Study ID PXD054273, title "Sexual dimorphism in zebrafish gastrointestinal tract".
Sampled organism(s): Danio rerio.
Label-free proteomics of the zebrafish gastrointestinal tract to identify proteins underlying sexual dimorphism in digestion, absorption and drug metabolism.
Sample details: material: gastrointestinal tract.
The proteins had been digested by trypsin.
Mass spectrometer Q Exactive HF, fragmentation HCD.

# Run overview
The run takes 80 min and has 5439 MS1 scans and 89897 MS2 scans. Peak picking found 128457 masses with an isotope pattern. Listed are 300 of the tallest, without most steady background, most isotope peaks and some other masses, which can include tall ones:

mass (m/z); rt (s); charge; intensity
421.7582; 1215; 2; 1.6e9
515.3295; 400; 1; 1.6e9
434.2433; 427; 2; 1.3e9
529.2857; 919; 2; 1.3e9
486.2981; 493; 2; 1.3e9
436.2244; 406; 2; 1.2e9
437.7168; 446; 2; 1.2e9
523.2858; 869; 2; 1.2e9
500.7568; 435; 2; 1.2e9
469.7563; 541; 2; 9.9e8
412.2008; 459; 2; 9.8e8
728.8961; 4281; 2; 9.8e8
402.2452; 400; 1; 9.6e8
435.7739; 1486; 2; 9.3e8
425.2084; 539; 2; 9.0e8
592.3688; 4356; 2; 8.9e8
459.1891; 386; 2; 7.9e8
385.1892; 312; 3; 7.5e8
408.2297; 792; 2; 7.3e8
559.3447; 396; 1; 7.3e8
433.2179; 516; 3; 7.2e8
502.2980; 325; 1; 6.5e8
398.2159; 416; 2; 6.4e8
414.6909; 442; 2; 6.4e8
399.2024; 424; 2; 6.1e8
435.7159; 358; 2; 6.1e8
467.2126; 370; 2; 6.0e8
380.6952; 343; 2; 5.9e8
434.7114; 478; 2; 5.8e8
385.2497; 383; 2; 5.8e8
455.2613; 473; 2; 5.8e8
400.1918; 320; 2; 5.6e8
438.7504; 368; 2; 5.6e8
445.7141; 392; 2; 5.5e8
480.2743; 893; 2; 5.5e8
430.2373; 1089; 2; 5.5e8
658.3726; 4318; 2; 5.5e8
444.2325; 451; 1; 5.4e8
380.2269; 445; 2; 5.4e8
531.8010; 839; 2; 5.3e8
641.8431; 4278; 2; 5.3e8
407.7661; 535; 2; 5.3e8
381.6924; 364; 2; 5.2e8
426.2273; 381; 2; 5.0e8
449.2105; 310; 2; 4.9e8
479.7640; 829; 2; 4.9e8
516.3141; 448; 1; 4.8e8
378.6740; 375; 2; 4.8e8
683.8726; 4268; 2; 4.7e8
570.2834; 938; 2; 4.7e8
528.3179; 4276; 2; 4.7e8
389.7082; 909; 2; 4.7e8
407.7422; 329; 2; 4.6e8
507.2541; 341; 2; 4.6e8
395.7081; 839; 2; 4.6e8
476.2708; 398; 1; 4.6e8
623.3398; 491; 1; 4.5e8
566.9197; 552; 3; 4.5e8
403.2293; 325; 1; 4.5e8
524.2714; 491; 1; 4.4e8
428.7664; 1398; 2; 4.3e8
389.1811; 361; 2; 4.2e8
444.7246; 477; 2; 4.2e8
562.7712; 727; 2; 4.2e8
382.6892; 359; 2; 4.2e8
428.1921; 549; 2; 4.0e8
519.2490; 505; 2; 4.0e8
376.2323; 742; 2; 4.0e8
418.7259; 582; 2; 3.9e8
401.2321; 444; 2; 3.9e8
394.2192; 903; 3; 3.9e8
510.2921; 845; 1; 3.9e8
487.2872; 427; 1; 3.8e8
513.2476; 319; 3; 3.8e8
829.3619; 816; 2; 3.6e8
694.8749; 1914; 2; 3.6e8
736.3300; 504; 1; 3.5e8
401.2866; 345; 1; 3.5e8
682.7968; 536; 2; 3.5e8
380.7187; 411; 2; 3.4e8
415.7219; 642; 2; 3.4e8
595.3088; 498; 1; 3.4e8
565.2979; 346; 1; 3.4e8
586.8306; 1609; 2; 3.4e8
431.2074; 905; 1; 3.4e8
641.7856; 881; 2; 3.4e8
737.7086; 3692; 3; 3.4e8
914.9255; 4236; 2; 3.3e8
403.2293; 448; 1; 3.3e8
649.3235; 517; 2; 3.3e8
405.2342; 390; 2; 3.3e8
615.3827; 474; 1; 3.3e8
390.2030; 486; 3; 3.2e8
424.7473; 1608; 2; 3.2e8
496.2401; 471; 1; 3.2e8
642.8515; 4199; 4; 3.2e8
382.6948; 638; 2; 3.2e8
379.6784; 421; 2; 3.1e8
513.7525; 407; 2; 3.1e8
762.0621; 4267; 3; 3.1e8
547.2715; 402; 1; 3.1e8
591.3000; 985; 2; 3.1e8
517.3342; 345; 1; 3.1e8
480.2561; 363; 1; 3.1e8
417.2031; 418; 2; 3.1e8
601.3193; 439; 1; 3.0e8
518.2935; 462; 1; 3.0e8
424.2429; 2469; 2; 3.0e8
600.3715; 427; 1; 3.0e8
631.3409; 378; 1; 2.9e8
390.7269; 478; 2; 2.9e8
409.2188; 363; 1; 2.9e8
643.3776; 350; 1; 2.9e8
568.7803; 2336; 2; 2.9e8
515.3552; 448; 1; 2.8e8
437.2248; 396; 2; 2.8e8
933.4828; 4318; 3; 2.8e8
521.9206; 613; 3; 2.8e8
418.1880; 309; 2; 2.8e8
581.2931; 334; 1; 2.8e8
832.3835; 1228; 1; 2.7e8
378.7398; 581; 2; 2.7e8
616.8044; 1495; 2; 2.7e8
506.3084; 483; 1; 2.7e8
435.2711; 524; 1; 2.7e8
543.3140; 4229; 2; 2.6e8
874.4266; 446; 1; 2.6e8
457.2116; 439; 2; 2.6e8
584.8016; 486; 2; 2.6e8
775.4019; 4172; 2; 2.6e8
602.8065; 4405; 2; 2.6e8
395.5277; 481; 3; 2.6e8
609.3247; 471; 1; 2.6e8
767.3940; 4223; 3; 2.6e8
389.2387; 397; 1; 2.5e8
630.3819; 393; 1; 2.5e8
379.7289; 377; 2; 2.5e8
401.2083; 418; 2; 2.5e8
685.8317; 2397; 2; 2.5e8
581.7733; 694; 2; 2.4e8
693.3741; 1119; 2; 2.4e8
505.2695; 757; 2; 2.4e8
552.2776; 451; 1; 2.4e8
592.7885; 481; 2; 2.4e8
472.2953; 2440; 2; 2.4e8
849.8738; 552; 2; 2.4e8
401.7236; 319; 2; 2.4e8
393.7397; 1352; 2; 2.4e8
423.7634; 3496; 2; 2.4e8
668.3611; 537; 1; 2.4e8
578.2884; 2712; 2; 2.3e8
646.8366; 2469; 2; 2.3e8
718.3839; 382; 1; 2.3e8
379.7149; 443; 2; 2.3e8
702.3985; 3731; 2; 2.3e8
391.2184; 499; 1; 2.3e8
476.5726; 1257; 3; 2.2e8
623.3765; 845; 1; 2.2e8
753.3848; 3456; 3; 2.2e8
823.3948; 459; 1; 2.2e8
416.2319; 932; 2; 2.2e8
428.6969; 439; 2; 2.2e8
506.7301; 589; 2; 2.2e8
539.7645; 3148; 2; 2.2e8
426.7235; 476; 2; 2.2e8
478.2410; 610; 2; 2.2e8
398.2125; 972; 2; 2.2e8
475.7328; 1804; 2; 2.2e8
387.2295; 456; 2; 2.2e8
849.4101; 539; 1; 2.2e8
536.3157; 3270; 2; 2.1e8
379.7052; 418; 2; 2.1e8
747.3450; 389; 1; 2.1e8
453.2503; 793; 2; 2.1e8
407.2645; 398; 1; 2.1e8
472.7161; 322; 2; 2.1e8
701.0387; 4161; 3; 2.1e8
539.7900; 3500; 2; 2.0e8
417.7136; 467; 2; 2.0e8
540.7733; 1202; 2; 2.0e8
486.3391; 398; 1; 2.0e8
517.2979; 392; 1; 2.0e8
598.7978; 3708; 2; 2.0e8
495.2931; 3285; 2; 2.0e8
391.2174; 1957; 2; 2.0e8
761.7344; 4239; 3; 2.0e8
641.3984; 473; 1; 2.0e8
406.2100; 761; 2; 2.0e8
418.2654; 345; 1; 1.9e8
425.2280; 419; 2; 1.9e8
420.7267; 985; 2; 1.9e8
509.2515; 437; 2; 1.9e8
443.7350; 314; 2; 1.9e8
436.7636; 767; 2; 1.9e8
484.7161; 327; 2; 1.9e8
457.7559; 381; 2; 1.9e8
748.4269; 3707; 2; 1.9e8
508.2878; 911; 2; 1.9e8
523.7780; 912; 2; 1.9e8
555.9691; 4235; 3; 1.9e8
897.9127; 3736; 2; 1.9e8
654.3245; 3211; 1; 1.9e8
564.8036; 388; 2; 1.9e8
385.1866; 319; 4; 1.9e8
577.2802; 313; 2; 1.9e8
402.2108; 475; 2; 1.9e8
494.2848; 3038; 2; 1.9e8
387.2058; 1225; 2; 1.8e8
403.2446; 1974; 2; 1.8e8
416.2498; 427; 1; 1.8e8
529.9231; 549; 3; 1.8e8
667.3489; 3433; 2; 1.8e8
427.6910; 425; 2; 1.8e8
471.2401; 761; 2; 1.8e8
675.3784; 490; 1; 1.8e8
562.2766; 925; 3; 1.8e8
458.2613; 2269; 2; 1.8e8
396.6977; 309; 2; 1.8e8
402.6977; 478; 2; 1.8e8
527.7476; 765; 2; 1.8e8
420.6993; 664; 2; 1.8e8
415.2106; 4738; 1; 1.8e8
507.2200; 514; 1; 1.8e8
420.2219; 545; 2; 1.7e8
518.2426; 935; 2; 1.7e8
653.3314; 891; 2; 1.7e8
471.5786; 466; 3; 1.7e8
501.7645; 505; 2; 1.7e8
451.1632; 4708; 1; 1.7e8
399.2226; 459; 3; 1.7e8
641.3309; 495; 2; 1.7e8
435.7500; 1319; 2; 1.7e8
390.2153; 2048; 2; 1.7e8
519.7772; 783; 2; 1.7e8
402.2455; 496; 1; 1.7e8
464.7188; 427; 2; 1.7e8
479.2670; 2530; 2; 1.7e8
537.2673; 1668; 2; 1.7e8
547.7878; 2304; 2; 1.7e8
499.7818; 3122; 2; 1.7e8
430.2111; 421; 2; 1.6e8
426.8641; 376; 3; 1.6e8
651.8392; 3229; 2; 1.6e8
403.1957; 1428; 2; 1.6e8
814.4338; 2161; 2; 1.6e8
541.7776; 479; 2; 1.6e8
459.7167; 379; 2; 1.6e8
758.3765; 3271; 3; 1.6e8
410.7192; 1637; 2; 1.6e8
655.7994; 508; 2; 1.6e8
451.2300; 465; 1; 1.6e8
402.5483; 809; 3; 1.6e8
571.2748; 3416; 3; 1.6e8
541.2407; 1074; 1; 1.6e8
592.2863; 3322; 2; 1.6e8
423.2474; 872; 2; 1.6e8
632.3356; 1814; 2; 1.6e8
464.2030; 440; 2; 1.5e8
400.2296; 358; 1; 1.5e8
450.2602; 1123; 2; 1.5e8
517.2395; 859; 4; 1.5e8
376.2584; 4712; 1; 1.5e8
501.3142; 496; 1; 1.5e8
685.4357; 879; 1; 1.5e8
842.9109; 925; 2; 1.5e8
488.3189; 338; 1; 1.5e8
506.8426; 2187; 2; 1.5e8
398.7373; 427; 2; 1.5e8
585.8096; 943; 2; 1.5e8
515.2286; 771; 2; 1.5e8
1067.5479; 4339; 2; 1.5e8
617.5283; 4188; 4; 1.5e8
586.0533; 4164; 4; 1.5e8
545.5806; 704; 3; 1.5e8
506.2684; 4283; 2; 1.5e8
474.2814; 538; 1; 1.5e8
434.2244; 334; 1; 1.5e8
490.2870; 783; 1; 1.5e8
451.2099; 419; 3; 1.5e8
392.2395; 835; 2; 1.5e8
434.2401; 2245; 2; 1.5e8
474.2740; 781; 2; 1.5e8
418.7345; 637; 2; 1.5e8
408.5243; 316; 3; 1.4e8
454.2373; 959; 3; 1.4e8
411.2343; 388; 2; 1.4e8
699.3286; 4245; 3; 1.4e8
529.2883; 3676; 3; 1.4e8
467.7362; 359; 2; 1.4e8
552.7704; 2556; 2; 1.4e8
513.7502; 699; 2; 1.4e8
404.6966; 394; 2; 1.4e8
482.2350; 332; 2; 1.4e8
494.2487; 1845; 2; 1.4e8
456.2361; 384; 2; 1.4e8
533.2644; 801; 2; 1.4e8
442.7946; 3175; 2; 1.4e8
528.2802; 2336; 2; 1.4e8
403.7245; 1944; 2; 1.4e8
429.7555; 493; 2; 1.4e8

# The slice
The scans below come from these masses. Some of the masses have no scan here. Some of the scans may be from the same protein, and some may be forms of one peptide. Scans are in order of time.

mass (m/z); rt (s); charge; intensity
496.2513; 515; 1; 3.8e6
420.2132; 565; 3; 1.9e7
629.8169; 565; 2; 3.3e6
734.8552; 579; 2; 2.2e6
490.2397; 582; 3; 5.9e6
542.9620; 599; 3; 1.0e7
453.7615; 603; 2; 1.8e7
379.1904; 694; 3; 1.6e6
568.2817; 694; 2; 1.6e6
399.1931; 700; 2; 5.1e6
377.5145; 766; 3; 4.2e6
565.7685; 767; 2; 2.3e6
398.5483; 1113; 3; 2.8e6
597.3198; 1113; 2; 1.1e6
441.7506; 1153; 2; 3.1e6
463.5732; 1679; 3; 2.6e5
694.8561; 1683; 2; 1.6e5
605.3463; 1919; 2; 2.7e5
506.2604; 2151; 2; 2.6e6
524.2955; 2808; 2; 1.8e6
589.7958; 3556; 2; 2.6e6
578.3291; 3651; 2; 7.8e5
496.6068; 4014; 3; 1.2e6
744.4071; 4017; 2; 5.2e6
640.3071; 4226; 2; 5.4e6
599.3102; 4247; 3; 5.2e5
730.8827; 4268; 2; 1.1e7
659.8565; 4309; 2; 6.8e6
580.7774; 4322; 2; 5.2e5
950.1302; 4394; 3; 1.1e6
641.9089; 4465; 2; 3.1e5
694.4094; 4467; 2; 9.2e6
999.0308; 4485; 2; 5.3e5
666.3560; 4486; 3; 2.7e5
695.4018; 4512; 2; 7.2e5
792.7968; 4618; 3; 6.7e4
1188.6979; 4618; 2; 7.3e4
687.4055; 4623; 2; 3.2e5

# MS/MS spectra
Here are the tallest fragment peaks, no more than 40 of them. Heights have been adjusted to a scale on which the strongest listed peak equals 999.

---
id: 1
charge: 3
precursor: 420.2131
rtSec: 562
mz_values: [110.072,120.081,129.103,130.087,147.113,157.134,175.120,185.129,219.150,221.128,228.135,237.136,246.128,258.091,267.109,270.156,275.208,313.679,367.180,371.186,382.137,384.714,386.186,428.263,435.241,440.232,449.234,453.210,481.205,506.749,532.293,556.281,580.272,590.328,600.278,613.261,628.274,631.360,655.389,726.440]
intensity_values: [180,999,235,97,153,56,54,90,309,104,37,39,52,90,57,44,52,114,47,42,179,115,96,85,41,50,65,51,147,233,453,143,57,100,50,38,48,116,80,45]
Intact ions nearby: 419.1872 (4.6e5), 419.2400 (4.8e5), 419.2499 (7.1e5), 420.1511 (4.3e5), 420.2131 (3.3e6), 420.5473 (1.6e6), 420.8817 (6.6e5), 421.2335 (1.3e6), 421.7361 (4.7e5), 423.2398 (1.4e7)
Possible sequences:
* FVDEHVPC[Carbamidomethyl]KK [0.99]
What each peak is:
- 147.113: y1+
- 275.208: y2+
- 435.241: y3+
- 532.293: y4+
- 631.360: y5+
- 384.714: y6++
- 449.234: y7++
- 506.749: y8++
- 556.281: y9++
- 628.274: b5+
- 129.103: y1-H2O+
- 130.087: y1-NH3+
- 440.232: y7-H2O++
- 219.150: a2+
- 600.278: a5+
- 237.136: HV internal
- 258.091: PC[Carbamidomethyl] internal
- 267.109: EH internal
- 382.137: DEH internal
- 386.186: PC[Carbamidomethyl]K internal
- 481.205: VDEH internal
- 110.072: imm. H
- 120.081: imm. F

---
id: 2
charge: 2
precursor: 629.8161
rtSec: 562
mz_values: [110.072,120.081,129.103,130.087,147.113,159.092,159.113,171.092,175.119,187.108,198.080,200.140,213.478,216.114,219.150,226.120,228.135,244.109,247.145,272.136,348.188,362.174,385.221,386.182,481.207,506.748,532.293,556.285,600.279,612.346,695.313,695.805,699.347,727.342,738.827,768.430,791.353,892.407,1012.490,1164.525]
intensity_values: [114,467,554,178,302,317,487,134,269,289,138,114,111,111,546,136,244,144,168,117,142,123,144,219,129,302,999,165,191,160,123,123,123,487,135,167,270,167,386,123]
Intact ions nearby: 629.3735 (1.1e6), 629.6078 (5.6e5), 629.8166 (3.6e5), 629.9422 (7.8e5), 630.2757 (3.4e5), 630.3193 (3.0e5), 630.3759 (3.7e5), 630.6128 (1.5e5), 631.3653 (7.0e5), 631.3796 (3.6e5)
Same neutral mass as scan 1, in a different charge state and at about the same time. Recurring here: scan 1's y1+, y4+, y8++ and y9++.
Possible sequences:
* FVDEHVPC[Carbamidomethyl]KK [0.99]
What each peak is:
- 147.113: y1+
- 532.293: y4+
- 1012.490: y8+
- 506.748: y8++
- 556.285: y9++
- 247.145: b2+
- 362.174: b3+
- 727.342: b6+
- 129.103: y1-H2O+
- 130.087: y1-NH3+
- 219.150: a2+
- 699.347: a6+
- 481.207: VDEH internal
- 110.072: imm. H
- 120.081: imm. F

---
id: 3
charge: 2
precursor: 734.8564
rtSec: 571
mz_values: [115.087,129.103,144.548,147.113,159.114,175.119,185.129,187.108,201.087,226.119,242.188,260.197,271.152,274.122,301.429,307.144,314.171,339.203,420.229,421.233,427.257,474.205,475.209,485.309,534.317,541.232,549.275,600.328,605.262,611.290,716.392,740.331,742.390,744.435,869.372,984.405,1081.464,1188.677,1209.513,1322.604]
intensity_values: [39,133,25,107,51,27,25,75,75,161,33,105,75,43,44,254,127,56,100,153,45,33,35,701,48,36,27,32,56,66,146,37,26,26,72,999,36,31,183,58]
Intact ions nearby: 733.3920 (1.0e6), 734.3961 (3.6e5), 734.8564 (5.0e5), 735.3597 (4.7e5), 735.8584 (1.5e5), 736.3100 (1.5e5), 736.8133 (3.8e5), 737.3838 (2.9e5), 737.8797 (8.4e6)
Possible sequences:
* GGRPQDEEDPQIK [0.99]
What each peak is:
- 147.113: y1+
- 260.197: y2+
- 485.309: y4+
- 600.328: y5+
- 271.152: b3+
- 611.290: b6+
- 740.331: b7+
- 869.372: b8+
- 984.405: b9+
- 1081.464: b10+
- 541.232: b10++
- 1209.513: b11+
- 605.262: b11++
- 1322.604: b12+
- 129.103: y1-H2O+
- 242.188: y2-H2O+
- 226.119: PQ internal
- 339.203: PQI internal

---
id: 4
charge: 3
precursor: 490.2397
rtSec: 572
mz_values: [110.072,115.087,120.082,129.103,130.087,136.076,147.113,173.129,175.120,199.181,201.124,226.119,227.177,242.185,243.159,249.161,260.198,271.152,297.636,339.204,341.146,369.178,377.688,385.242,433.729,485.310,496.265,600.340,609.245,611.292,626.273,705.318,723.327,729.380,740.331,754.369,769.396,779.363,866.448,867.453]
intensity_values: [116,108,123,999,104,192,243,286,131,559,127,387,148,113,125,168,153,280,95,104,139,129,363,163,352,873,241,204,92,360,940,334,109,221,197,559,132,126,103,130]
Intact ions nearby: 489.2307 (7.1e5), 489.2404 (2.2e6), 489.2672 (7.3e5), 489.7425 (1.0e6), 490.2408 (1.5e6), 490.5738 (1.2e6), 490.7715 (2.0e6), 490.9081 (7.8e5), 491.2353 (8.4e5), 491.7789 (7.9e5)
The same neutral mass as scan 3, in a different charge state and at about the same time. Shared peaks include scan 3's b3+, b6+, b7+, y1+, y2+, y4+ and y5+.
Possible sequences:
* GGRPQDEEDPQIK [0.99]
What each peak is:
- 147.113: y1+
- 260.198: y2+
- 485.310: y4+
- 243.159: y4++
- 600.340: y5+
- 729.380: y6+
- 271.152: b3+
- 496.265: b5+
- 611.292: b6+
- 740.331: b7+
- 129.103: y1-H2O+
- 130.087: y1-NH3+
- 242.185: y2-H2O+
- 297.636: b6-NH3++
- 339.204: PQI internal
- 341.146: PQD internal

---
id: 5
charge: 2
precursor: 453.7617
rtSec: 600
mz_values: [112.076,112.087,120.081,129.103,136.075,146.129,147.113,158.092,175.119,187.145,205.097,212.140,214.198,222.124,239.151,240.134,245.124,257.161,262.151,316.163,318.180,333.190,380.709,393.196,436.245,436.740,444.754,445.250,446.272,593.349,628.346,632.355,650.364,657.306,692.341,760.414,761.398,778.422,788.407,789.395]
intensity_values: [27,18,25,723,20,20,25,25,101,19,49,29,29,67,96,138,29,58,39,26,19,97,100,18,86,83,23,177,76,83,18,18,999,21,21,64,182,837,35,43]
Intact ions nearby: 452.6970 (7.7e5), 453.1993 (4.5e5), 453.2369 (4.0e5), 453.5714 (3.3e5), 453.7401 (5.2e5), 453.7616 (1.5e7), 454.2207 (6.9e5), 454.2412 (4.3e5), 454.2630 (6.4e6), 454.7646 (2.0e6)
Possible sequences:
* KQGFLASR [0.99]
What each peak is:
- 175.119: y1+
- 262.151: y2+
- 333.190: y3+
- 446.272: y4+
- 593.349: y5+
- 650.364: y6+
- 778.422: y7+
- 257.161: b2+
- 158.092: y1-NH3+
- 245.124: y2-NH3+
- 316.163: y3-NH3+
- 632.355: y6-H2O+
- 760.414: y7-H2O+
- 761.398: y7-NH3+
- 380.709: y7-H2O++
- 239.151: b2-H2O+
- 240.134: b2-NH3+
- 222.124: b4-H2O++
- 628.346: b6-NH3+
- 444.754: prec-H2O++
- 445.250: prec-NH3++
- 205.097: GF internal
- 318.180: GFL internal
- 112.087: imm. R-NH3
- 120.081: imm. F

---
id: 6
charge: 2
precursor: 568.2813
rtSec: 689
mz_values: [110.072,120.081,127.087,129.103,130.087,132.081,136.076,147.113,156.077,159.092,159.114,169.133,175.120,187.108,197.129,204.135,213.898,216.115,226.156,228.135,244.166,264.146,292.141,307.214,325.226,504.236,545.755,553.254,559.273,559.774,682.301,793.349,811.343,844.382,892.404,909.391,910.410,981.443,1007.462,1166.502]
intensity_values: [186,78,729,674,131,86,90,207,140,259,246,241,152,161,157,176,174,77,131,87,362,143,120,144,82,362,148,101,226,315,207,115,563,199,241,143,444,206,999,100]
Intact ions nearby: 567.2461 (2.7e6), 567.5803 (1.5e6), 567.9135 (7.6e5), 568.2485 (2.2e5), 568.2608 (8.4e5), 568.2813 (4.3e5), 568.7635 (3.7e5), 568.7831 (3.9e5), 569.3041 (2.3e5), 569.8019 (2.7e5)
Possible sequences:
* KPVEEFC[Carbamidomethyl]AR [0.99]
What each peak is:
- 175.120: y1+
- 553.254: y4+
- 682.301: y5+
- 811.343: y6+
- 910.410: y7+
- 1007.462: y8+
- 504.236: y8++
- 226.156: b2+
- 325.226: b3+
- 892.404: y7-H2O+
- 307.214: b3-H2O+
- 559.273: prec-H2O++
- 559.774: prec-NH3++
- 169.133: PV-CO internal
- 197.129: PV internal
- 120.081: imm. F

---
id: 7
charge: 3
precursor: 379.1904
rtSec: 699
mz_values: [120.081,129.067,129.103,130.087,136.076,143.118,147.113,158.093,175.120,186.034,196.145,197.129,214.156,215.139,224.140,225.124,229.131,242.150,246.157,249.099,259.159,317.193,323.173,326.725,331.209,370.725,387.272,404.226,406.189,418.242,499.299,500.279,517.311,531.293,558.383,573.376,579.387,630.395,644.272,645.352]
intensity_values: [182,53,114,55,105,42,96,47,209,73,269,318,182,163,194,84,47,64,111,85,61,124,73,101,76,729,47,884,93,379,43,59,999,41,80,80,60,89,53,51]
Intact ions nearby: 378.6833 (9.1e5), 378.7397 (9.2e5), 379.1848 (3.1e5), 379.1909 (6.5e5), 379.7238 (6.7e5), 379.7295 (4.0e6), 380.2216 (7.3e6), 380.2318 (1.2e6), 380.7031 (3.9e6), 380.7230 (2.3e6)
Possible sequences:
* KPVEEFC[Carbamidomethyl]AR [0.90]
What each peak is:
- 175.120: y1+
- 246.157: y2+
- 406.189: y3+
- 158.093: y1-NH3+
- 229.131: y2-NH3+
- 120.081: imm. F

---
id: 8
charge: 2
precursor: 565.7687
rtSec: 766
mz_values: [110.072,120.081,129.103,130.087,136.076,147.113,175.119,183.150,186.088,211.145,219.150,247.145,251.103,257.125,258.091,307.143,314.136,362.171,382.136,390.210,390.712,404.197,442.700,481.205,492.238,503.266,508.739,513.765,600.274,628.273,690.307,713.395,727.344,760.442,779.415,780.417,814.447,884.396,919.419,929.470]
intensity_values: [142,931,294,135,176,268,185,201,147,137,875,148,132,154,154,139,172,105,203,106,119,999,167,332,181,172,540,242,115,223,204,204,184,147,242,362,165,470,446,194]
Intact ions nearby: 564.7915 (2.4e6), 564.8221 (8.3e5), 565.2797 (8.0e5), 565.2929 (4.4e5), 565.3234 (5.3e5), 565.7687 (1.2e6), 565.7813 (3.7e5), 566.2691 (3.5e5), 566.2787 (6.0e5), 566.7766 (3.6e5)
Compared with scan 1, the neutral mass is about 128.09 Da lighter. Shared peaks include that scan's b5+ and y1+. Shifted by that mass, divided by the ion's charge: scan 1's y3+ to 307.143 (y2+ here), y4+ to 404.197 (y3+ here), y5+ to 503.266 (y4+ here), y8++ to 442.700 (y7++ here), y9++ to 492.238 (y8++ here).
Possible sequences:
* FVDEHVPC[Carbamidomethyl]K [0.99]
What each peak is:
- 147.113: y1+
- 307.143: y2+
- 404.197: y3+
- 503.266: y4+
- 884.396: y7+
- 442.700: y7++
- 492.238: y8++
- 247.145: b2+
- 362.171: b3+
- 628.273: b5+
- 727.344: b6+
- 129.103: y1-H2O+
- 130.087: y1-NH3+
- 219.150: a2+
- 258.091: PC[Carbamidomethyl] internal
- 382.136: DEH internal
- 481.205: VDEH internal
- 110.072: imm. H
- 120.081: imm. F

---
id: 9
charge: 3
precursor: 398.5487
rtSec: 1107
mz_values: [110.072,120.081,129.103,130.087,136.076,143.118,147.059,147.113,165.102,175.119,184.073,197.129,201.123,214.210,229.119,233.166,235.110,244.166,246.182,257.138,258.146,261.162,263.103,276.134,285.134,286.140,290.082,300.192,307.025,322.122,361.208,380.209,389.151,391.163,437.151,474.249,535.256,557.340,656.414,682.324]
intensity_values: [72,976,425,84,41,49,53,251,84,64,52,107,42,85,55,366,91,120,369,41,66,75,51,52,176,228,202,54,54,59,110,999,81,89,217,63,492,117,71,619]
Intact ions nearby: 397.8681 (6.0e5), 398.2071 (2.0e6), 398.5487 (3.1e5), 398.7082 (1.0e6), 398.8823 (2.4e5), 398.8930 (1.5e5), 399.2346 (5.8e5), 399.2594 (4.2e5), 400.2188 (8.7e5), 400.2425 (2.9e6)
Possible sequences:
* FQDFVNAKPK [0.99]
What each peak is:
- 147.113: y1+
- 244.166: y2+
- 557.340: y5+
- 656.414: y6+
- 276.134: b2+
- 391.163: b3+
- 129.103: y1-H2O+
- 130.087: y1-NH3+
- 120.081: imm. F

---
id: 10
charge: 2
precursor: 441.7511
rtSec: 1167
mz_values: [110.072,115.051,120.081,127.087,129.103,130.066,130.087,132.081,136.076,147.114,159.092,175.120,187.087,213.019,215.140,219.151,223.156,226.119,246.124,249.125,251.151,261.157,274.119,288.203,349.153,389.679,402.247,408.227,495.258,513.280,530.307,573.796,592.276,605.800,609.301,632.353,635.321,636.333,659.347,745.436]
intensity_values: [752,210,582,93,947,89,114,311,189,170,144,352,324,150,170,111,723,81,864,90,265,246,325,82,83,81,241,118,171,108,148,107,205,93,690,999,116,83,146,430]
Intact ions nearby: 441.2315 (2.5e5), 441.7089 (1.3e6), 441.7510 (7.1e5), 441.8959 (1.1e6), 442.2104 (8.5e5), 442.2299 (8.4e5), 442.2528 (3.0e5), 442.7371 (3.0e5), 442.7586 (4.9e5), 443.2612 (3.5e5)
Possible sequences:
* HISAWIR [0.90]
What each peak is:
- 175.120: y1+
- 288.203: y2+
- 632.353: y5+
- 745.436: y6+
- 251.151: b2+
- 223.156: a2+
- 110.072: imm. H
- 159.092: imm. W

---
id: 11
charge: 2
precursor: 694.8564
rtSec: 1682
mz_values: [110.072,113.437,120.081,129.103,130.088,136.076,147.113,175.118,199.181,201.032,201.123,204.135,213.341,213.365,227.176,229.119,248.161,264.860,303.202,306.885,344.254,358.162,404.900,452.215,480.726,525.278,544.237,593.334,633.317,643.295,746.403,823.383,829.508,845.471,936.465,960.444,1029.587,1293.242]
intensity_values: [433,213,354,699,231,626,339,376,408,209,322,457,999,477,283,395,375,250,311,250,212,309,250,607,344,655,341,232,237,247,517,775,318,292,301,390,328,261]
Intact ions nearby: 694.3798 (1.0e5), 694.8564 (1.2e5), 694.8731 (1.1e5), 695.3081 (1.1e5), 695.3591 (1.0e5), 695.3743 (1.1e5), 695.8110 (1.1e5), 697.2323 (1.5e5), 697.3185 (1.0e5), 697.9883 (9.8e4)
Possible sequences:
* VEEWVLENKDK [0.95]
What each peak is:
- 147.113: y1+
- 633.317: y5+
- 746.403: y6+
- 845.471: y7+
- 229.119: b2+
- 358.162: b3+
- 544.237: b4+
- 129.103: y1-H2O+
- 130.088: y1-NH3+
- 201.123: a2+

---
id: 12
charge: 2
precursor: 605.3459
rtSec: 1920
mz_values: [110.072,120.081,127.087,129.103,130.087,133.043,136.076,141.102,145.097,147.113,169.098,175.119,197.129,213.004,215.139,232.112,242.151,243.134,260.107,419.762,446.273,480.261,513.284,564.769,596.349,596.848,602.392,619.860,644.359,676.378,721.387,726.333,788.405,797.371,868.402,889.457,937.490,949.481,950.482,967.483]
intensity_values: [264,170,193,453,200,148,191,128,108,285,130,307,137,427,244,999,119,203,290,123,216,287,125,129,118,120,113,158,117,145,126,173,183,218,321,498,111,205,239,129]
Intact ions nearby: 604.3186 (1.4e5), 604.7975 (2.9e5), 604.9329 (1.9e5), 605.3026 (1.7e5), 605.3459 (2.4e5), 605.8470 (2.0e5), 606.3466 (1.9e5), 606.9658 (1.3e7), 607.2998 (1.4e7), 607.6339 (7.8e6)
Possible sequences:
* EEIHVITGALK [0.99]
What each peak is:
- 147.113: y1+
- 602.392: y6+
- 419.762: y8++
- 721.387: b6+
- 950.482: b9+
- 129.103: y1-H2O+
- 130.087: y1-NH3+
- 596.349: prec-H2O++
- 110.072: imm. H
- 596.848: prec-H2O++ 13C

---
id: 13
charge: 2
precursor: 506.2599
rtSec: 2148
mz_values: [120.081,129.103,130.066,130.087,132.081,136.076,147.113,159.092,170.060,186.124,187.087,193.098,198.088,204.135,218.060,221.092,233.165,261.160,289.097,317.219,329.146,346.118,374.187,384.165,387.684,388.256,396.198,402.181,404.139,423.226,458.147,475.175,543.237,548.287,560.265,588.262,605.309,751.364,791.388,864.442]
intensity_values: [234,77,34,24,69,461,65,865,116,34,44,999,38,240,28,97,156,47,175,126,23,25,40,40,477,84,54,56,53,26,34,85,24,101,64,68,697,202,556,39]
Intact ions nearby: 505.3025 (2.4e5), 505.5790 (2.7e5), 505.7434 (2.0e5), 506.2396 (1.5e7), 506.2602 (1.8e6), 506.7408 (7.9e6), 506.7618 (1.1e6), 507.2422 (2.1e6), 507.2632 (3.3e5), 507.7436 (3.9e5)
Possible sequences:
* FLAEQFEK [0.90]
What each peak is:
- 147.113: y1+
- 423.226: y3+
- 751.364: y6+
- 864.442: y7+
- 261.160: b2+
- 129.103: y1-H2O+
- 130.087: y1-NH3+
- 233.165: a2+
- 120.081: imm. F

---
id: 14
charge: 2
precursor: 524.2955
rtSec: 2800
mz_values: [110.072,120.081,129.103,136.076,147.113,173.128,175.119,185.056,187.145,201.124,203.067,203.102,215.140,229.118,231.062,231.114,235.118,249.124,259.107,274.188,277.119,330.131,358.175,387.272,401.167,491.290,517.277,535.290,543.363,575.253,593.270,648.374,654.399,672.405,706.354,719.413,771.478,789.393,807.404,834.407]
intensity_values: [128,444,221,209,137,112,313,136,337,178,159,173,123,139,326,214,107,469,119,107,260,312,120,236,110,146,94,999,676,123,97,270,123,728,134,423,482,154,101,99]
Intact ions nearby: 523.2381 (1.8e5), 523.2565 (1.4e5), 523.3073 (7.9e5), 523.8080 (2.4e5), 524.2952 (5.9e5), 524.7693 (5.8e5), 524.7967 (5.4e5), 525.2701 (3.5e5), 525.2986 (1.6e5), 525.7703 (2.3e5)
Possible sequences:
* EFVEGVLVR [0.99]
What each peak is:
- 175.119: y1+
- 274.188: y2+
- 387.272: y3+
- 543.363: y5+
- 672.405: y6+
- 771.478: y7+
- 277.119: b2+
- 654.399: y6-H2O+
- 259.107: b2-H2O+
- 358.175: b3-H2O+
- 249.124: a2+
- 201.124: VE-CO internal
- 229.118: VE internal
- 120.081: imm. F

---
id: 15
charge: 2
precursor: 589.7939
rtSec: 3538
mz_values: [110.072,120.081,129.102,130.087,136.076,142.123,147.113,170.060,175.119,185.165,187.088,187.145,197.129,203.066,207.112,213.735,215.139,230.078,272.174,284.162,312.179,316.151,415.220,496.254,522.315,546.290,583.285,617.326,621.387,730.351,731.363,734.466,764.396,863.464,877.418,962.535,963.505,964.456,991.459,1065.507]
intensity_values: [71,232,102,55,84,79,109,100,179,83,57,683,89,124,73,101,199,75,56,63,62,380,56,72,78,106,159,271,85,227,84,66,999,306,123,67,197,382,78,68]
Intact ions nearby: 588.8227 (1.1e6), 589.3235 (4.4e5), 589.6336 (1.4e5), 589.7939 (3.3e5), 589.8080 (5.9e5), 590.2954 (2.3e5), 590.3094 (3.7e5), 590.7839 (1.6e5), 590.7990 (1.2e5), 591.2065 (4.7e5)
Possible sequences:
* LTSFFSYASR [0.99]
What each peak is:
- 175.119: y1+
- 496.254: y4+
- 583.285: y5+
- 730.351: y6+
- 877.418: y7+
- 964.456: y8+
- 1065.507: y9+
- 215.139: b2+
- 197.129: b2-H2O+
- 284.162: b3-H2O+
- 187.145: a2+
- 120.081: imm. F
- 136.076: imm. Y

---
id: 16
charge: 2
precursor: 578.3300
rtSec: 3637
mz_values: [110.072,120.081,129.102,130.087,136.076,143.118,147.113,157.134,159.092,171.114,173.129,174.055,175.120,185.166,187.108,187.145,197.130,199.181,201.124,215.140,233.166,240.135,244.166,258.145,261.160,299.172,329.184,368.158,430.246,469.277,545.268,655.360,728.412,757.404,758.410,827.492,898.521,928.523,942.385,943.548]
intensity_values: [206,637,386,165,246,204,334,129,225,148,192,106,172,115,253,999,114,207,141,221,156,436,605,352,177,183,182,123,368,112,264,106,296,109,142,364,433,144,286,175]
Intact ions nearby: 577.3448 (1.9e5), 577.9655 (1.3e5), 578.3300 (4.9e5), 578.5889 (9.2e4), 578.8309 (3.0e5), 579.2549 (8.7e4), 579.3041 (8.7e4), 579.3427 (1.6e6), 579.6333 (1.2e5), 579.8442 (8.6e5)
Possible sequences:
* GSIAVNALWPK [0.99]
What each peak is:
- 147.113: y1+
- 244.166: y2+
- 430.246: y3+
- 728.412: y6+
- 827.492: y7+
- 898.521: y8+
- 258.145: b3+
- 329.184: b4+
- 129.102: y1-H2O+
- 130.087: y1-NH3+
- 299.172: y5-NH3++
- 240.135: b3-H2O+
- 159.092: imm. W

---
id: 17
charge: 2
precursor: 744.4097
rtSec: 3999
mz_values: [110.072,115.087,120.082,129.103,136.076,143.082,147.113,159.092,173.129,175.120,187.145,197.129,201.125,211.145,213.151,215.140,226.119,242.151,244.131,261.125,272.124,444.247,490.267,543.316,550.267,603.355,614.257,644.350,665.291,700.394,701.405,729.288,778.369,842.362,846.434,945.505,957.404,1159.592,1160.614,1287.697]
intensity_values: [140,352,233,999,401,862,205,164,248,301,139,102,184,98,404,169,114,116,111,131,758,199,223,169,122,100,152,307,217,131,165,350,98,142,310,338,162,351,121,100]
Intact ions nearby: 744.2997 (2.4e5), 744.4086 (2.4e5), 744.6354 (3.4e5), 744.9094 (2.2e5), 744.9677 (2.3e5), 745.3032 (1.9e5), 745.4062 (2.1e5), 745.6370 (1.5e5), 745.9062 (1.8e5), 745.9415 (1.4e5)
Possible sequences:
* SLKDVVNELTQNK [0.99]
What each peak is:
- 147.113: y1+
- 490.267: y4+
- 603.355: y5+
- 846.434: y7+
- 945.505: y8+
- 1159.592: y10+
- 1287.697: y11+
- 644.350: y11++
- 201.125: b2+
- 444.247: b4+
- 543.316: b5+
- 129.103: y1-H2O+
- 244.131: y2-NH3+
- 173.129: a2+

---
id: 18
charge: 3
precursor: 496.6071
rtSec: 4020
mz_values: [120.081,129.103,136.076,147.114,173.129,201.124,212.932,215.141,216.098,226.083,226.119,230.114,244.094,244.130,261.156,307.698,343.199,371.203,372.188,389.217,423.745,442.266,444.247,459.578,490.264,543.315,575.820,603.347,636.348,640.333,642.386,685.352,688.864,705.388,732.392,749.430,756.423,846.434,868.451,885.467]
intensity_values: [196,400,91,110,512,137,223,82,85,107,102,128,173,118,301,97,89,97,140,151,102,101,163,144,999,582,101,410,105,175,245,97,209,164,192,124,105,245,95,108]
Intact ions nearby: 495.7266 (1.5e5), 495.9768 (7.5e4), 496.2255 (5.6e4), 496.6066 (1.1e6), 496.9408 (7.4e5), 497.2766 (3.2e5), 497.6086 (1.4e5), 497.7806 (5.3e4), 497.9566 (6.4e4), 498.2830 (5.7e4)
The same neutral mass as scan 17, at another charge and at about the same time. Recurring here: that scan's b2+, b4+, b5+, y1+, y4+, y5+ and y7+.
Possible sequences:
* SLKDVVNELTQNK [0.99]
What each peak is:
- 147.114: y1+
- 261.156: y2+
- 389.217: y3+
- 490.264: y4+
- 603.347: y5+
- 732.392: y6+
- 846.434: y7+
- 201.124: b2+
- 444.247: b4+
- 543.315: b5+
- 642.386: b6+
- 756.423: b7+
- 885.467: b8+
- 129.103: y1-H2O+
- 244.130: y2-NH3+
- 371.203: y3-H2O+
- 372.188: y3-NH3+
- 868.451: b8-NH3+
- 173.129: a2+
- 215.141: LT internal
- 216.098: NE-CO internal
- 226.083: NE-H2O internal
- 230.114: TQ internal
- 244.094: NE internal
- 343.199: KDV internal
- 442.266: KDVV internal

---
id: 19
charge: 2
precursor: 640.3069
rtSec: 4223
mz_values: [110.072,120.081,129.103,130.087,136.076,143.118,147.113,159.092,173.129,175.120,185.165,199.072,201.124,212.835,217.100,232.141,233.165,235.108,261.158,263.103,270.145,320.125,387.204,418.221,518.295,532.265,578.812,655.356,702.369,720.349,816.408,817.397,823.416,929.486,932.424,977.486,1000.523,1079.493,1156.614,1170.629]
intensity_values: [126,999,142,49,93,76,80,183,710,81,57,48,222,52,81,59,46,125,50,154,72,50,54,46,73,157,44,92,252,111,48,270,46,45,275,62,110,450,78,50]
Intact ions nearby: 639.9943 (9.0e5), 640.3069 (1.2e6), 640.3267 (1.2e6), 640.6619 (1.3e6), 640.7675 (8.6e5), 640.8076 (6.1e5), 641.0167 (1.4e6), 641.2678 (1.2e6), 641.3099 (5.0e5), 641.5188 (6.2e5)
Possible sequences:
* SIFDDGINWGR [0.99]
What each peak is:
- 175.120: y1+
- 232.141: y2+
- 418.221: y3+
- 532.265: y4+
- 702.369: y6+
- 817.397: y7+
- 932.424: y8+
- 1079.493: y9+
- 201.124: b2+
- 173.129: a2+
- 233.165: IF-CO internal
- 235.108: FD-CO internal
- 261.158: IF internal
- 263.103: FD internal
- 120.081: imm. F
- 159.092: imm. W

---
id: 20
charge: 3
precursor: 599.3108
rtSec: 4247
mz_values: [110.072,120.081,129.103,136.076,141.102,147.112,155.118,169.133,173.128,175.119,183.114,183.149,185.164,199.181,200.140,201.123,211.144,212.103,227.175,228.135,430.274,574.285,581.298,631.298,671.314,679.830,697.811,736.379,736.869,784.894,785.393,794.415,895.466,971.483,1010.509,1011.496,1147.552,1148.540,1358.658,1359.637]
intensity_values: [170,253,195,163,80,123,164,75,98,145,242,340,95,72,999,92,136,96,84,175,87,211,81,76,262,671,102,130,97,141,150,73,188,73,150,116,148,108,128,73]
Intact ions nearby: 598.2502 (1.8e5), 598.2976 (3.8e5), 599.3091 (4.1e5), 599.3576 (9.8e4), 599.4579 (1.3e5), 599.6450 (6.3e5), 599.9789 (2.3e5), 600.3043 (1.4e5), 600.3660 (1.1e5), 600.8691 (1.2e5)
Possible sequences:
* NLPLPNHDTMEVLFR [0.99]
What each peak is:
- 175.119: y1+
- 794.415: y6+
- 895.466: y7+
- 1010.509: y8+
- 1147.552: y9+
- 574.285: y9++
- 631.298: y10++
- 1358.658: y11+
- 679.830: y11++
- 736.379: y12++
- 784.894: y13++
- 228.135: b2+
- 671.314: y11-NH3++
- 200.140: a2+
- 183.149: LP-CO internal
- 211.144: LP internal
- 212.103: PN internal
- 110.072: imm. H
- 120.081: imm. F
- 785.393: y13++ 13C

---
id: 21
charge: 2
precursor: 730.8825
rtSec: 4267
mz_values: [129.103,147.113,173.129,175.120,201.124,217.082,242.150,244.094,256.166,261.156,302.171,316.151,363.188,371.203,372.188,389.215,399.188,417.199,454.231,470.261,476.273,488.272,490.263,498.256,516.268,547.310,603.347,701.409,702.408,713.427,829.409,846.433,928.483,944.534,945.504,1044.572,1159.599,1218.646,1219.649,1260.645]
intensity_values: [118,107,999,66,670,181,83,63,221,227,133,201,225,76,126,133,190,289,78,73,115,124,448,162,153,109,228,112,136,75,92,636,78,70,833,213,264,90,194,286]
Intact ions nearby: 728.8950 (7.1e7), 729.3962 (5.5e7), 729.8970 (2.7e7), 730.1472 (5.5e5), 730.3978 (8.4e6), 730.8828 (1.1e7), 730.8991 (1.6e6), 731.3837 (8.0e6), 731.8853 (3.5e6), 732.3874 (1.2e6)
Possible sequences:
* SLTDVVNELTQNK [0.99]
What each peak is:
- 147.113: y1+
- 261.156: y2+
- 389.215: y3+
- 490.263: y4+
- 603.347: y5+
- 846.433: y7+
- 945.504: y8+
- 1044.572: y9+
- 1159.599: y10+
- 1260.645: y11+
- 201.124: b2+
- 302.171: b3+
- 417.199: b4+
- 516.268: b5+
- 129.103: y1-H2O+
- 371.203: y3-H2O+
- 372.188: y3-NH3+
- 829.409: y7-NH3+
- 928.483: y8-NH3+
- 399.188: b4-H2O+
- 498.256: b5-H2O+
- 173.129: a2+
- 488.272: a5+
- 217.082: TD internal
- 244.094: NE internal
- 316.151: TDV internal

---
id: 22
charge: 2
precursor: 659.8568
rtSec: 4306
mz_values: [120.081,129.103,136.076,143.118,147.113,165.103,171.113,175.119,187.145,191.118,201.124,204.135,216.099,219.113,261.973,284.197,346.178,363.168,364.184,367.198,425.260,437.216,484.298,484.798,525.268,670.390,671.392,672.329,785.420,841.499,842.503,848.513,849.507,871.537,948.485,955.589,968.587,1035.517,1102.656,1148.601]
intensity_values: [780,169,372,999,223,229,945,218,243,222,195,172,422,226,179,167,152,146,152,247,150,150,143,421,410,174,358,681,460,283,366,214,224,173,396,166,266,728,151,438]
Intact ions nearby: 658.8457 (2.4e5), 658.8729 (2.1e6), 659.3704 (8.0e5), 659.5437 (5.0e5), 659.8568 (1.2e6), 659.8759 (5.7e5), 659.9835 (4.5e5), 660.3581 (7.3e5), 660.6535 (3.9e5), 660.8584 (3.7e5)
Possible sequences:
* AVLSYIFGTYGK [0.99]
What each peak is:
- 147.113: y1+
- 204.135: y2+
- 367.198: y3+
- 525.268: y5+
- 785.420: y7+
- 948.485: y8+
- 1035.517: y9+
- 1148.601: y10+
- 171.113: b2+
- 284.197: b3+
- 129.103: y1-H2O+
- 143.118: a2+
- 201.124: LS internal
- 120.081: imm. F
- 136.076: imm. Y

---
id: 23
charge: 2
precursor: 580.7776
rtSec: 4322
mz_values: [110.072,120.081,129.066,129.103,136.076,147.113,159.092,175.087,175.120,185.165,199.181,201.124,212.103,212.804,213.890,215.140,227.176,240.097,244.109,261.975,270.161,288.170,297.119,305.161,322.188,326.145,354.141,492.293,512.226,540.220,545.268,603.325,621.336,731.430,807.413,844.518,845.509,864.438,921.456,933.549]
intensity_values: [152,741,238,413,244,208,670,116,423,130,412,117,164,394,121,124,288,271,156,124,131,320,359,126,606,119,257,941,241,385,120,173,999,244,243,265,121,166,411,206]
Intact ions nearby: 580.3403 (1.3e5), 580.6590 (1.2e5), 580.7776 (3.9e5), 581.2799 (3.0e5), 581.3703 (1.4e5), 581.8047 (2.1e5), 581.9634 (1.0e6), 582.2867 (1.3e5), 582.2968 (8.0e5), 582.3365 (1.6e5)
Possible sequences:
* [Gln->pyro-Glu]-QQGGWEGIFR [0.99]
What each peak is:
- 175.120: y1+
- 322.188: y2+
- 492.293: y4+
- 621.336: y5+
- 807.413: y6+
- 864.438: y7+
- 921.456: y8+
- 240.097: b2+
- 297.119: b3+
- 354.141: b4+
- 540.220: b5+
- 305.161: y2-NH3+
- 603.325: y5-H2O+
- 212.103: a2+
- 326.145: a4+
- 512.226: a5+
- 244.109: GW internal
- 120.081: imm. F
- 159.092: imm. W

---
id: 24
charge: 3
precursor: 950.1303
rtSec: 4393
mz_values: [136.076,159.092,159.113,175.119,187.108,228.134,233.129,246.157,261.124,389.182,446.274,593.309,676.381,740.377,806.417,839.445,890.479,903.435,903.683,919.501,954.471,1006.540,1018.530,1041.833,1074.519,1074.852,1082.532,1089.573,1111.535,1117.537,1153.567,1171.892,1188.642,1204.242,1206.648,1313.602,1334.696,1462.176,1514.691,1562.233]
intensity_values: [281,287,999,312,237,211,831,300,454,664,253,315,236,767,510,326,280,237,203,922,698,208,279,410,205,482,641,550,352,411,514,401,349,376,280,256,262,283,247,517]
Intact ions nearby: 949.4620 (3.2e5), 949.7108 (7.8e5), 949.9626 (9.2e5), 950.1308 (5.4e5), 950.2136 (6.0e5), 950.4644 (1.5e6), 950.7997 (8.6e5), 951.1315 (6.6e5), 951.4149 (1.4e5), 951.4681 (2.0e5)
Possible sequences:
* NAELQHLISTVQSNC[Carbamidomethyl]AQDVFM[Oxidation]TVAR [0.99]
What each peak is:
- 175.119: y1+
- 246.157: y2+
- 446.274: y4+
- 593.309: y5+
- 740.377: y6+
- 839.445: y7+
- 954.471: y8+
- 1082.532: y9+
- 1153.567: y10+
- 1313.602: y11+
- 806.417: b7+
- 919.501: b8+
- 1006.540: b9+
- 1206.648: b11+
- 676.381: y6-CH4SO+
- 890.479: y8-CH4SO+
- 1018.530: y9-CH4SO+
- 1089.573: b10-H2O+
- 1188.642: b11-H2O+
- 228.134: VQ internal

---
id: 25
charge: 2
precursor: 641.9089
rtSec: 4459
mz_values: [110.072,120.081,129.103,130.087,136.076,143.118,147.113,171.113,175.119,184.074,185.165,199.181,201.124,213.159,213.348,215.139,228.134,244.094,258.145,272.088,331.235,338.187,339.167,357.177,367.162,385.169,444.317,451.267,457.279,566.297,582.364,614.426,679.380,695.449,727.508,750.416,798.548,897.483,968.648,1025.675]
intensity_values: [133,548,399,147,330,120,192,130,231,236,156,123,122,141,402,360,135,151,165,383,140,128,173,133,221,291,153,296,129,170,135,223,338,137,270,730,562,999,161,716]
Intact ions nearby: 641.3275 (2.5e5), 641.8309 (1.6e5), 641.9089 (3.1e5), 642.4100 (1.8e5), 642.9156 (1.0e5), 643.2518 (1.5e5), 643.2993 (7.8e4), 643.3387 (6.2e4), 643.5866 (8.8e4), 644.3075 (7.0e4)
Possible sequences:
* SGIGGLAIAVLLAK [0.99]
What each peak is:
- 147.113: y1+
- 331.235: y3+
- 444.317: y4+
- 614.426: y6+
- 727.508: y7+
- 798.548: y8+
- 968.648: y10+
- 1025.675: y11+
- 258.145: b3+
- 129.103: y1-H2O+
- 130.087: y1-NH3+
- 201.124: y2-NH3+
- 228.134: GIG internal

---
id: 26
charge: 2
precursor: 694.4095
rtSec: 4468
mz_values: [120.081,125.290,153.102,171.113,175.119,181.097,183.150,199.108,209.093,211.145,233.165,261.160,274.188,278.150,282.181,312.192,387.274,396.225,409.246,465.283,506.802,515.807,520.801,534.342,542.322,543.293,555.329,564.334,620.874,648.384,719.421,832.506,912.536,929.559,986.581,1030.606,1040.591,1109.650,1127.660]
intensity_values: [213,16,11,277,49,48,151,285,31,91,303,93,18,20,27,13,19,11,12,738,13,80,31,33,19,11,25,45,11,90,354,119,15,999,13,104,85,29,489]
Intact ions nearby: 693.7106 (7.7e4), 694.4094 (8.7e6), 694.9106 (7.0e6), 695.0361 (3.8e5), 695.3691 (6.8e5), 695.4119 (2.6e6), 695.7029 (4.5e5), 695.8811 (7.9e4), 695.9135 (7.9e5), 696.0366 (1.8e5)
Possible sequences:
* FLPTPIANFLVR [0.99]
What each peak is:
- 175.119: y1+
- 274.188: y2+
- 387.274: y3+
- 534.342: y4+
- 648.384: y5+
- 719.421: y6+
- 832.506: y7+
- 929.559: y8+
- 465.283: y8++
- 1030.606: y9+
- 515.807: y9++
- 1127.660: y10+
- 564.334: y10++
- 620.874: y11++
- 261.160: b2+
- 912.536: y8-NH3+
- 506.802: y9-H2O++
- 1109.650: y10-H2O+
- 555.329: y10-H2O++
- 233.165: a2+
- 171.113: PT-CO internal
- 181.097: PT-H2O internal
- 183.150: LP-CO internal
- 199.108: PT internal
- 211.145: LP internal
- 282.181: PIA internal
- 312.192: LPT internal
- 396.225: PIAN internal
- 409.246: LPTP internal
- 543.293: PIANF internal
- 120.081: imm. F

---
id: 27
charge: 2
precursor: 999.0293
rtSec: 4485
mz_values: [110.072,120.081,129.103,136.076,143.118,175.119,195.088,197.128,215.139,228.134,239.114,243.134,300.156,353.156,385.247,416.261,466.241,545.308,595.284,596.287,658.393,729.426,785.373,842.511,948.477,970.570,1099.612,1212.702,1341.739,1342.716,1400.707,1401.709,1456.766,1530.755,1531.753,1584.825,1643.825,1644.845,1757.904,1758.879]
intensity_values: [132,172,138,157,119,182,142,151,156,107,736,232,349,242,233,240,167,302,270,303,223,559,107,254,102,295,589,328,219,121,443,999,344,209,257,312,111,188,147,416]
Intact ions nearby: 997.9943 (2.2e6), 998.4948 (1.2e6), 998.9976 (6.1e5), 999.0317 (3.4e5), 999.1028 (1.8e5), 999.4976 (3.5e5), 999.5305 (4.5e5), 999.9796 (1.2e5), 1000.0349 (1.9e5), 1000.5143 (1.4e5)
Possible sequences:
* LEGIQDEIEQIALELQR [0.99]
What each peak is:
- 175.119: y1+
- 416.261: y3+
- 545.308: y4+
- 658.393: y5+
- 729.426: y6+
- 842.511: y7+
- 970.570: y8+
- 1099.612: y9+
- 1212.702: y10+
- 1341.739: y11+
- 1456.766: y12+
- 1584.825: y13+
- 243.134: b2+
- 300.156: b3+
- 785.373: b7+
- 215.139: a2+

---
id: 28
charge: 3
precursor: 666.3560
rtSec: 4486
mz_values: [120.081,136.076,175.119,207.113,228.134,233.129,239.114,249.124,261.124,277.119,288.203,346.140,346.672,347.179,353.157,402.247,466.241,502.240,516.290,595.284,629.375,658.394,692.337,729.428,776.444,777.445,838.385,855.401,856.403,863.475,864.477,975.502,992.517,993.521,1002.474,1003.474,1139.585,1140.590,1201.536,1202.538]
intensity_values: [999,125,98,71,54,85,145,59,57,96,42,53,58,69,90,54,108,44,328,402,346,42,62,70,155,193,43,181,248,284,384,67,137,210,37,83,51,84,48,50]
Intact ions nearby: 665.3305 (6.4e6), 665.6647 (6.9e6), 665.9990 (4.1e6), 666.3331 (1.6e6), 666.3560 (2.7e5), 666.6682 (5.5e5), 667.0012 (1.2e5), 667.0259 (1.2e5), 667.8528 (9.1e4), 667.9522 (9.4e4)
The same neutral mass as scan 27, at another charge and at about the same time. Shared peaks include that scan's y1+, y5+ and y6+.
Possible sequences:
* LEGIQDEIEQIALELQR [0.60]
What each peak is:
- 175.119: y1+
- 658.394: y5+
- 729.428: y6+

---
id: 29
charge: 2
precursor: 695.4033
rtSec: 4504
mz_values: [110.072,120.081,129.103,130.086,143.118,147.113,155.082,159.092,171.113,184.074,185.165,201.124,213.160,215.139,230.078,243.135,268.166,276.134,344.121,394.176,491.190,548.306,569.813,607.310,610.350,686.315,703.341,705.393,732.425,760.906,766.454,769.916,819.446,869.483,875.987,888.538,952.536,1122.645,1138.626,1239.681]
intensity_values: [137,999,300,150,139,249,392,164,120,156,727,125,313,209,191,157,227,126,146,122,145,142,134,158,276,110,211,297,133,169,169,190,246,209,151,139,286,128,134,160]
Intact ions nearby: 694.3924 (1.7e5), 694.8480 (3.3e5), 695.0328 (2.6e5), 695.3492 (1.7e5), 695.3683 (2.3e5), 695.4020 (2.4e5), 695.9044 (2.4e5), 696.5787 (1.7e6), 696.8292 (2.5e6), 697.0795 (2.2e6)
Possible sequences:
* VAPGIWFM[Oxidation]VLLK [0.90]
What each peak is:
- 147.113: y1+
- 766.454: y6+
- 952.536: y7+
- 1122.645: y9+
- 610.350: y10++
- 171.113: b2+
- 268.166: b3+
- 129.103: y1-H2O+
- 130.086: y1-NH3+
- 888.538: y7-CH4SO+
- 143.118: a2+
- 120.081: imm. F
- 159.092: imm. W

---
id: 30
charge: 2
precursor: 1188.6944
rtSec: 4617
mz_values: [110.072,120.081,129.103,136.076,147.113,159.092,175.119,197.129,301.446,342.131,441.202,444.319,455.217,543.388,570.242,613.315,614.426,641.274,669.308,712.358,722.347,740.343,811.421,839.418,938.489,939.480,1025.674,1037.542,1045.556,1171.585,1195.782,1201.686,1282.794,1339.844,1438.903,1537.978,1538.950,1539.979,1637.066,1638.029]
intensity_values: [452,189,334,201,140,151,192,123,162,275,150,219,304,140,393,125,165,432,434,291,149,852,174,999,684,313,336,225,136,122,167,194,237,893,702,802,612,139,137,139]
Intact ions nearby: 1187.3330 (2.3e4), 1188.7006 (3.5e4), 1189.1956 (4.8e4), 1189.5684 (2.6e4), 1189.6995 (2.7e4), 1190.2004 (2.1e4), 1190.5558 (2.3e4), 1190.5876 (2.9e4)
Against scan 25, the neutral mass is about 1093.57 Da heavier. Recurring here: scan 25's y1+, y4+, y6+ and y11+.
Possible sequences:
* VPEDLDAVVVGSGIGGLAIAVLLAK [0.99]
What each peak is:
- 147.113: y1+
- 444.319: y4+
- 543.388: y5+
- 614.426: y6+
- 1025.674: y11+
- 1195.782: y13+
- 1282.794: y14+
- 1339.844: y15+
- 1438.903: y16+
- 1537.978: y17+
- 1637.066: y18+
- 197.129: b2+
- 441.202: b4+
- 669.308: b6+
- 740.343: b7+
- 839.418: b8+
- 938.489: b9+
- 1037.542: b10+
- 129.103: y1-H2O+
- 722.347: b7-H2O+
- 712.358: a7+
- 811.421: a8+
- 342.131: PED internal
- 455.217: PEDL internal
- 570.242: PEDLD internal

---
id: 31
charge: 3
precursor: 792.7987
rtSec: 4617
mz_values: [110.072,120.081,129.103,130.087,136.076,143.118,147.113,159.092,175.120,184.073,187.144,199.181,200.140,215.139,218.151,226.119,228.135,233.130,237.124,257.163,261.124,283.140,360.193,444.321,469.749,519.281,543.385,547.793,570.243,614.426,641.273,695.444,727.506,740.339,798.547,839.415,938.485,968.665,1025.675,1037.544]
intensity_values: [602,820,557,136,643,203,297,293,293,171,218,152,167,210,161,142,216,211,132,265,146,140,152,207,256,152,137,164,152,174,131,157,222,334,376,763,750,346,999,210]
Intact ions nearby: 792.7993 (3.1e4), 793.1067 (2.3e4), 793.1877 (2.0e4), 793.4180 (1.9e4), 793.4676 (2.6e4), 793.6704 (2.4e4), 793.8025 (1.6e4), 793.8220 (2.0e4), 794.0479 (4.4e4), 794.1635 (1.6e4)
Same neutral mass as scan 30, in a different charge state and at about the same time. The peaks in common include that scan's b8+, b9+, b10+, y1+, y4+, y5+, y6+ and y11+.
Possible sequences:
* VPEDLDAVVVGSGIGGLAIAVLLAK [0.99]
What each peak is:
- 147.113: y1+
- 218.151: y2+
- 444.321: y4+
- 543.385: y5+
- 614.426: y6+
- 727.506: y7+
- 798.547: y8+
- 968.665: y10+
- 1025.675: y11+
- 740.339: b7+
- 839.415: b8+
- 938.485: b9+
- 1037.544: b10+
- 129.103: y1-H2O+
- 130.087: y1-NH3+
- 200.140: y2-H2O+
- 228.135: GIG internal
- 570.243: PEDLD internal

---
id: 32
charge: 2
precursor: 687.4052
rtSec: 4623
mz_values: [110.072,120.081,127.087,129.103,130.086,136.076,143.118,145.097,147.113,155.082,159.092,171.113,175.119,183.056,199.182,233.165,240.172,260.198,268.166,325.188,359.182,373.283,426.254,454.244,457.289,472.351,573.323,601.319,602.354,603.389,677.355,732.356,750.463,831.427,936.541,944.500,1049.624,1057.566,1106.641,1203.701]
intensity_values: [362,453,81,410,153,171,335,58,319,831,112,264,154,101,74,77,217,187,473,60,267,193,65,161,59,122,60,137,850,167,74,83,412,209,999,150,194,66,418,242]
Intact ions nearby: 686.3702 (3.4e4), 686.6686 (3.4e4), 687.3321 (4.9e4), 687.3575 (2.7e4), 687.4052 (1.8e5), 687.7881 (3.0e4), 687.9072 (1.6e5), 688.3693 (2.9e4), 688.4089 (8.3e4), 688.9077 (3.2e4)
Against scan 29, this peptide measures about 16.00 Da lighter. The peaks in common include that scan's b2+, b3+ and y1+. Moved by the same mass, divided by the ion's charge: that scan's y6+ to 750.463, y7+ to 936.541, y9+ to 1106.641, y10++ to 602.354.
Possible sequences:
* VAPGIWFMVLLK [0.99]
What each peak is:
- 147.113: y1+
- 260.198: y2+
- 373.283: y3+
- 472.351: y4+
- 603.389: y5+
- 750.463: y6+
- 936.541: y7+
- 1049.624: y8+
- 1106.641: y9+
- 1203.701: y10+
- 602.354: y10++
- 171.113: b2+
- 268.166: b3+
- 325.188: b4+
- 129.103: y1-H2O+
- 130.086: y1-NH3+
- 143.118: a2+
- 240.172: a3+
- 127.087: PG-CO internal
- 155.082: PG internal
- 454.244: PGIW internal
- 457.289: MVLL internal
- 601.319: PGIWF internal
- 732.356: PGIWFM internal
- 120.081: imm. F
- 159.092: imm. W

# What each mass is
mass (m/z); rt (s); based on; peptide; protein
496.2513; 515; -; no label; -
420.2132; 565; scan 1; FVDEHVPC[Carbamidomethyl]KK; si:ch211-132g1.3
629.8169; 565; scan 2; FVDEHVPC[Carbamidomethyl]KK; si:ch211-132g1.3
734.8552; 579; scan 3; GGRPQDEEDPQIK; Uncharacterized protein LOC767645 (Q08BX9)
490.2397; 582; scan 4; GGRPQDEEDPQIK; Uncharacterized protein LOC767645 (Q08BX9)
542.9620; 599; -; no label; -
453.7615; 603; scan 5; KQGFLASR; retsat
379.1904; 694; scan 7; KPVEEFC[Carbamidomethyl]AR; rpz5
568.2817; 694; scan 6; KPVEEFC[Carbamidomethyl]AR; rpz5
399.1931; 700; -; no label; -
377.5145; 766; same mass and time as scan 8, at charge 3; FVDEHVPC[Carbamidomethyl]K; si:ch211-132g1.3
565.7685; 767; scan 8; FVDEHVPC[Carbamidomethyl]K; si:ch211-132g1.3
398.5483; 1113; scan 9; FQDFVNAKPK; rpz5
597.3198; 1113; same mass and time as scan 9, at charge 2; FQDFVNAKPK; rpz5
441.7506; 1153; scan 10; HISAWIR; Uncharacterized protein LOC767645 (Q08BX9)
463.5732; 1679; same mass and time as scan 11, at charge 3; VEEWVLENKDK; rpz5
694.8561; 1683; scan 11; VEEWVLENKDK; rpz5
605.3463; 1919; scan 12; EEIHVITGALK; arhgap27l
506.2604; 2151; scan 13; FLAEQFEK; rpz5
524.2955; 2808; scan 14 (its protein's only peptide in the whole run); EFVEGVLVR; Target of Myb1 membrane trafficking protein-like isoform X1 (A0AC58JSU0) (rests on one peptide)
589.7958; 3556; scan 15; LTSFFSYASR; a variant or close relative of retsat
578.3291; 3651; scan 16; GSIAVNALWPK; hsdl2
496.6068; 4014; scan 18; SLKDVVNELTQNK; a variant or close relative of retsat
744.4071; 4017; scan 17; SLKDVVNELTQNK; a variant or close relative of retsat
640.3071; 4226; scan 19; SIFDDGINWGR; Uncharacterized protein LOC767645 (Q08BX9)
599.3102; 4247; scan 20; NLPLPNHDTMEVLFR; arhgap27l
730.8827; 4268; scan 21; SLTDVVNELTQNK; retsat
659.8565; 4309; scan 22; AVLSYIFGTYGK; retsat
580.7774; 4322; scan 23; [Gln->pyro-Glu]-QQGGWEGIFR; Uncharacterized protein LOC767645 (Q08BX9)
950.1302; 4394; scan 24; NAELQHLISTVQSNC[Carbamidomethyl]AQDVFM[Oxidation]TVAR; Uncharacterized protein LOC767645 (Q08BX9)
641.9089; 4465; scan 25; SGIGGLAIAVLLAK; retsat
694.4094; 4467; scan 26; FLPTPIANFLVR; retsat
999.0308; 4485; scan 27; LEGIQDEIEQIALELQR; rpz5
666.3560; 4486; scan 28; LEGIQDEIEQIALELQR (uncertain); rpz5, if the peptide is right
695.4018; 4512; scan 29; VAPGIWFM[Oxidation]VLLK; a variant or close relative of retsat
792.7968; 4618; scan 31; VPEDLDAVVVGSGIGGLAIAVLLAK; retsat
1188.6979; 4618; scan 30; VPEDLDAVVVGSGIGGLAIAVLLAK; retsat
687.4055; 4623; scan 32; VAPGIWFMVLLK; a variant or close relative of retsat

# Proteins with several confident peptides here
- Scans 1, 2 and 8: 2 peptides of Uncharacterized protein si:ch211-132g1.3 isoform X1 (si:ch211-132g1.3, A0AC58JFY6). These scans cover residues 304-313 of its 442 residues.
- Scans 3, 4, 10, 19, 23 and 24: 5 peptides of Uncharacterized protein LOC767645 (im:7148473, Q08BX9). These scans cover residues 60-72, 88-123 and 161-177 of its 204 residues.
- Scans 5, 15, 17, 18, 21, 22, 25, 26, 29, 30, 31 and 32: 9 peptides of All-trans-retinol 13,14-reductase (retsat, Q5BLE8) or of its close relatives.
- Scans 6, 7, 9, 11, 13 and 27: 5 peptides of Rapunzel 5 (rpz5, A8KB57). These scans cover residues 4-14, 61-68, 73-89, 110-119 and 171-179 of its 393 residues. Scan 28 may belong here too.
- Scans 12 and 20: 2 peptides of Rho GTPase-activating protein 27 isoform X1 (arhgap27l, A0AC58J1T2). These scans cover residues 888-898 and 939-953 of its 1014 residues.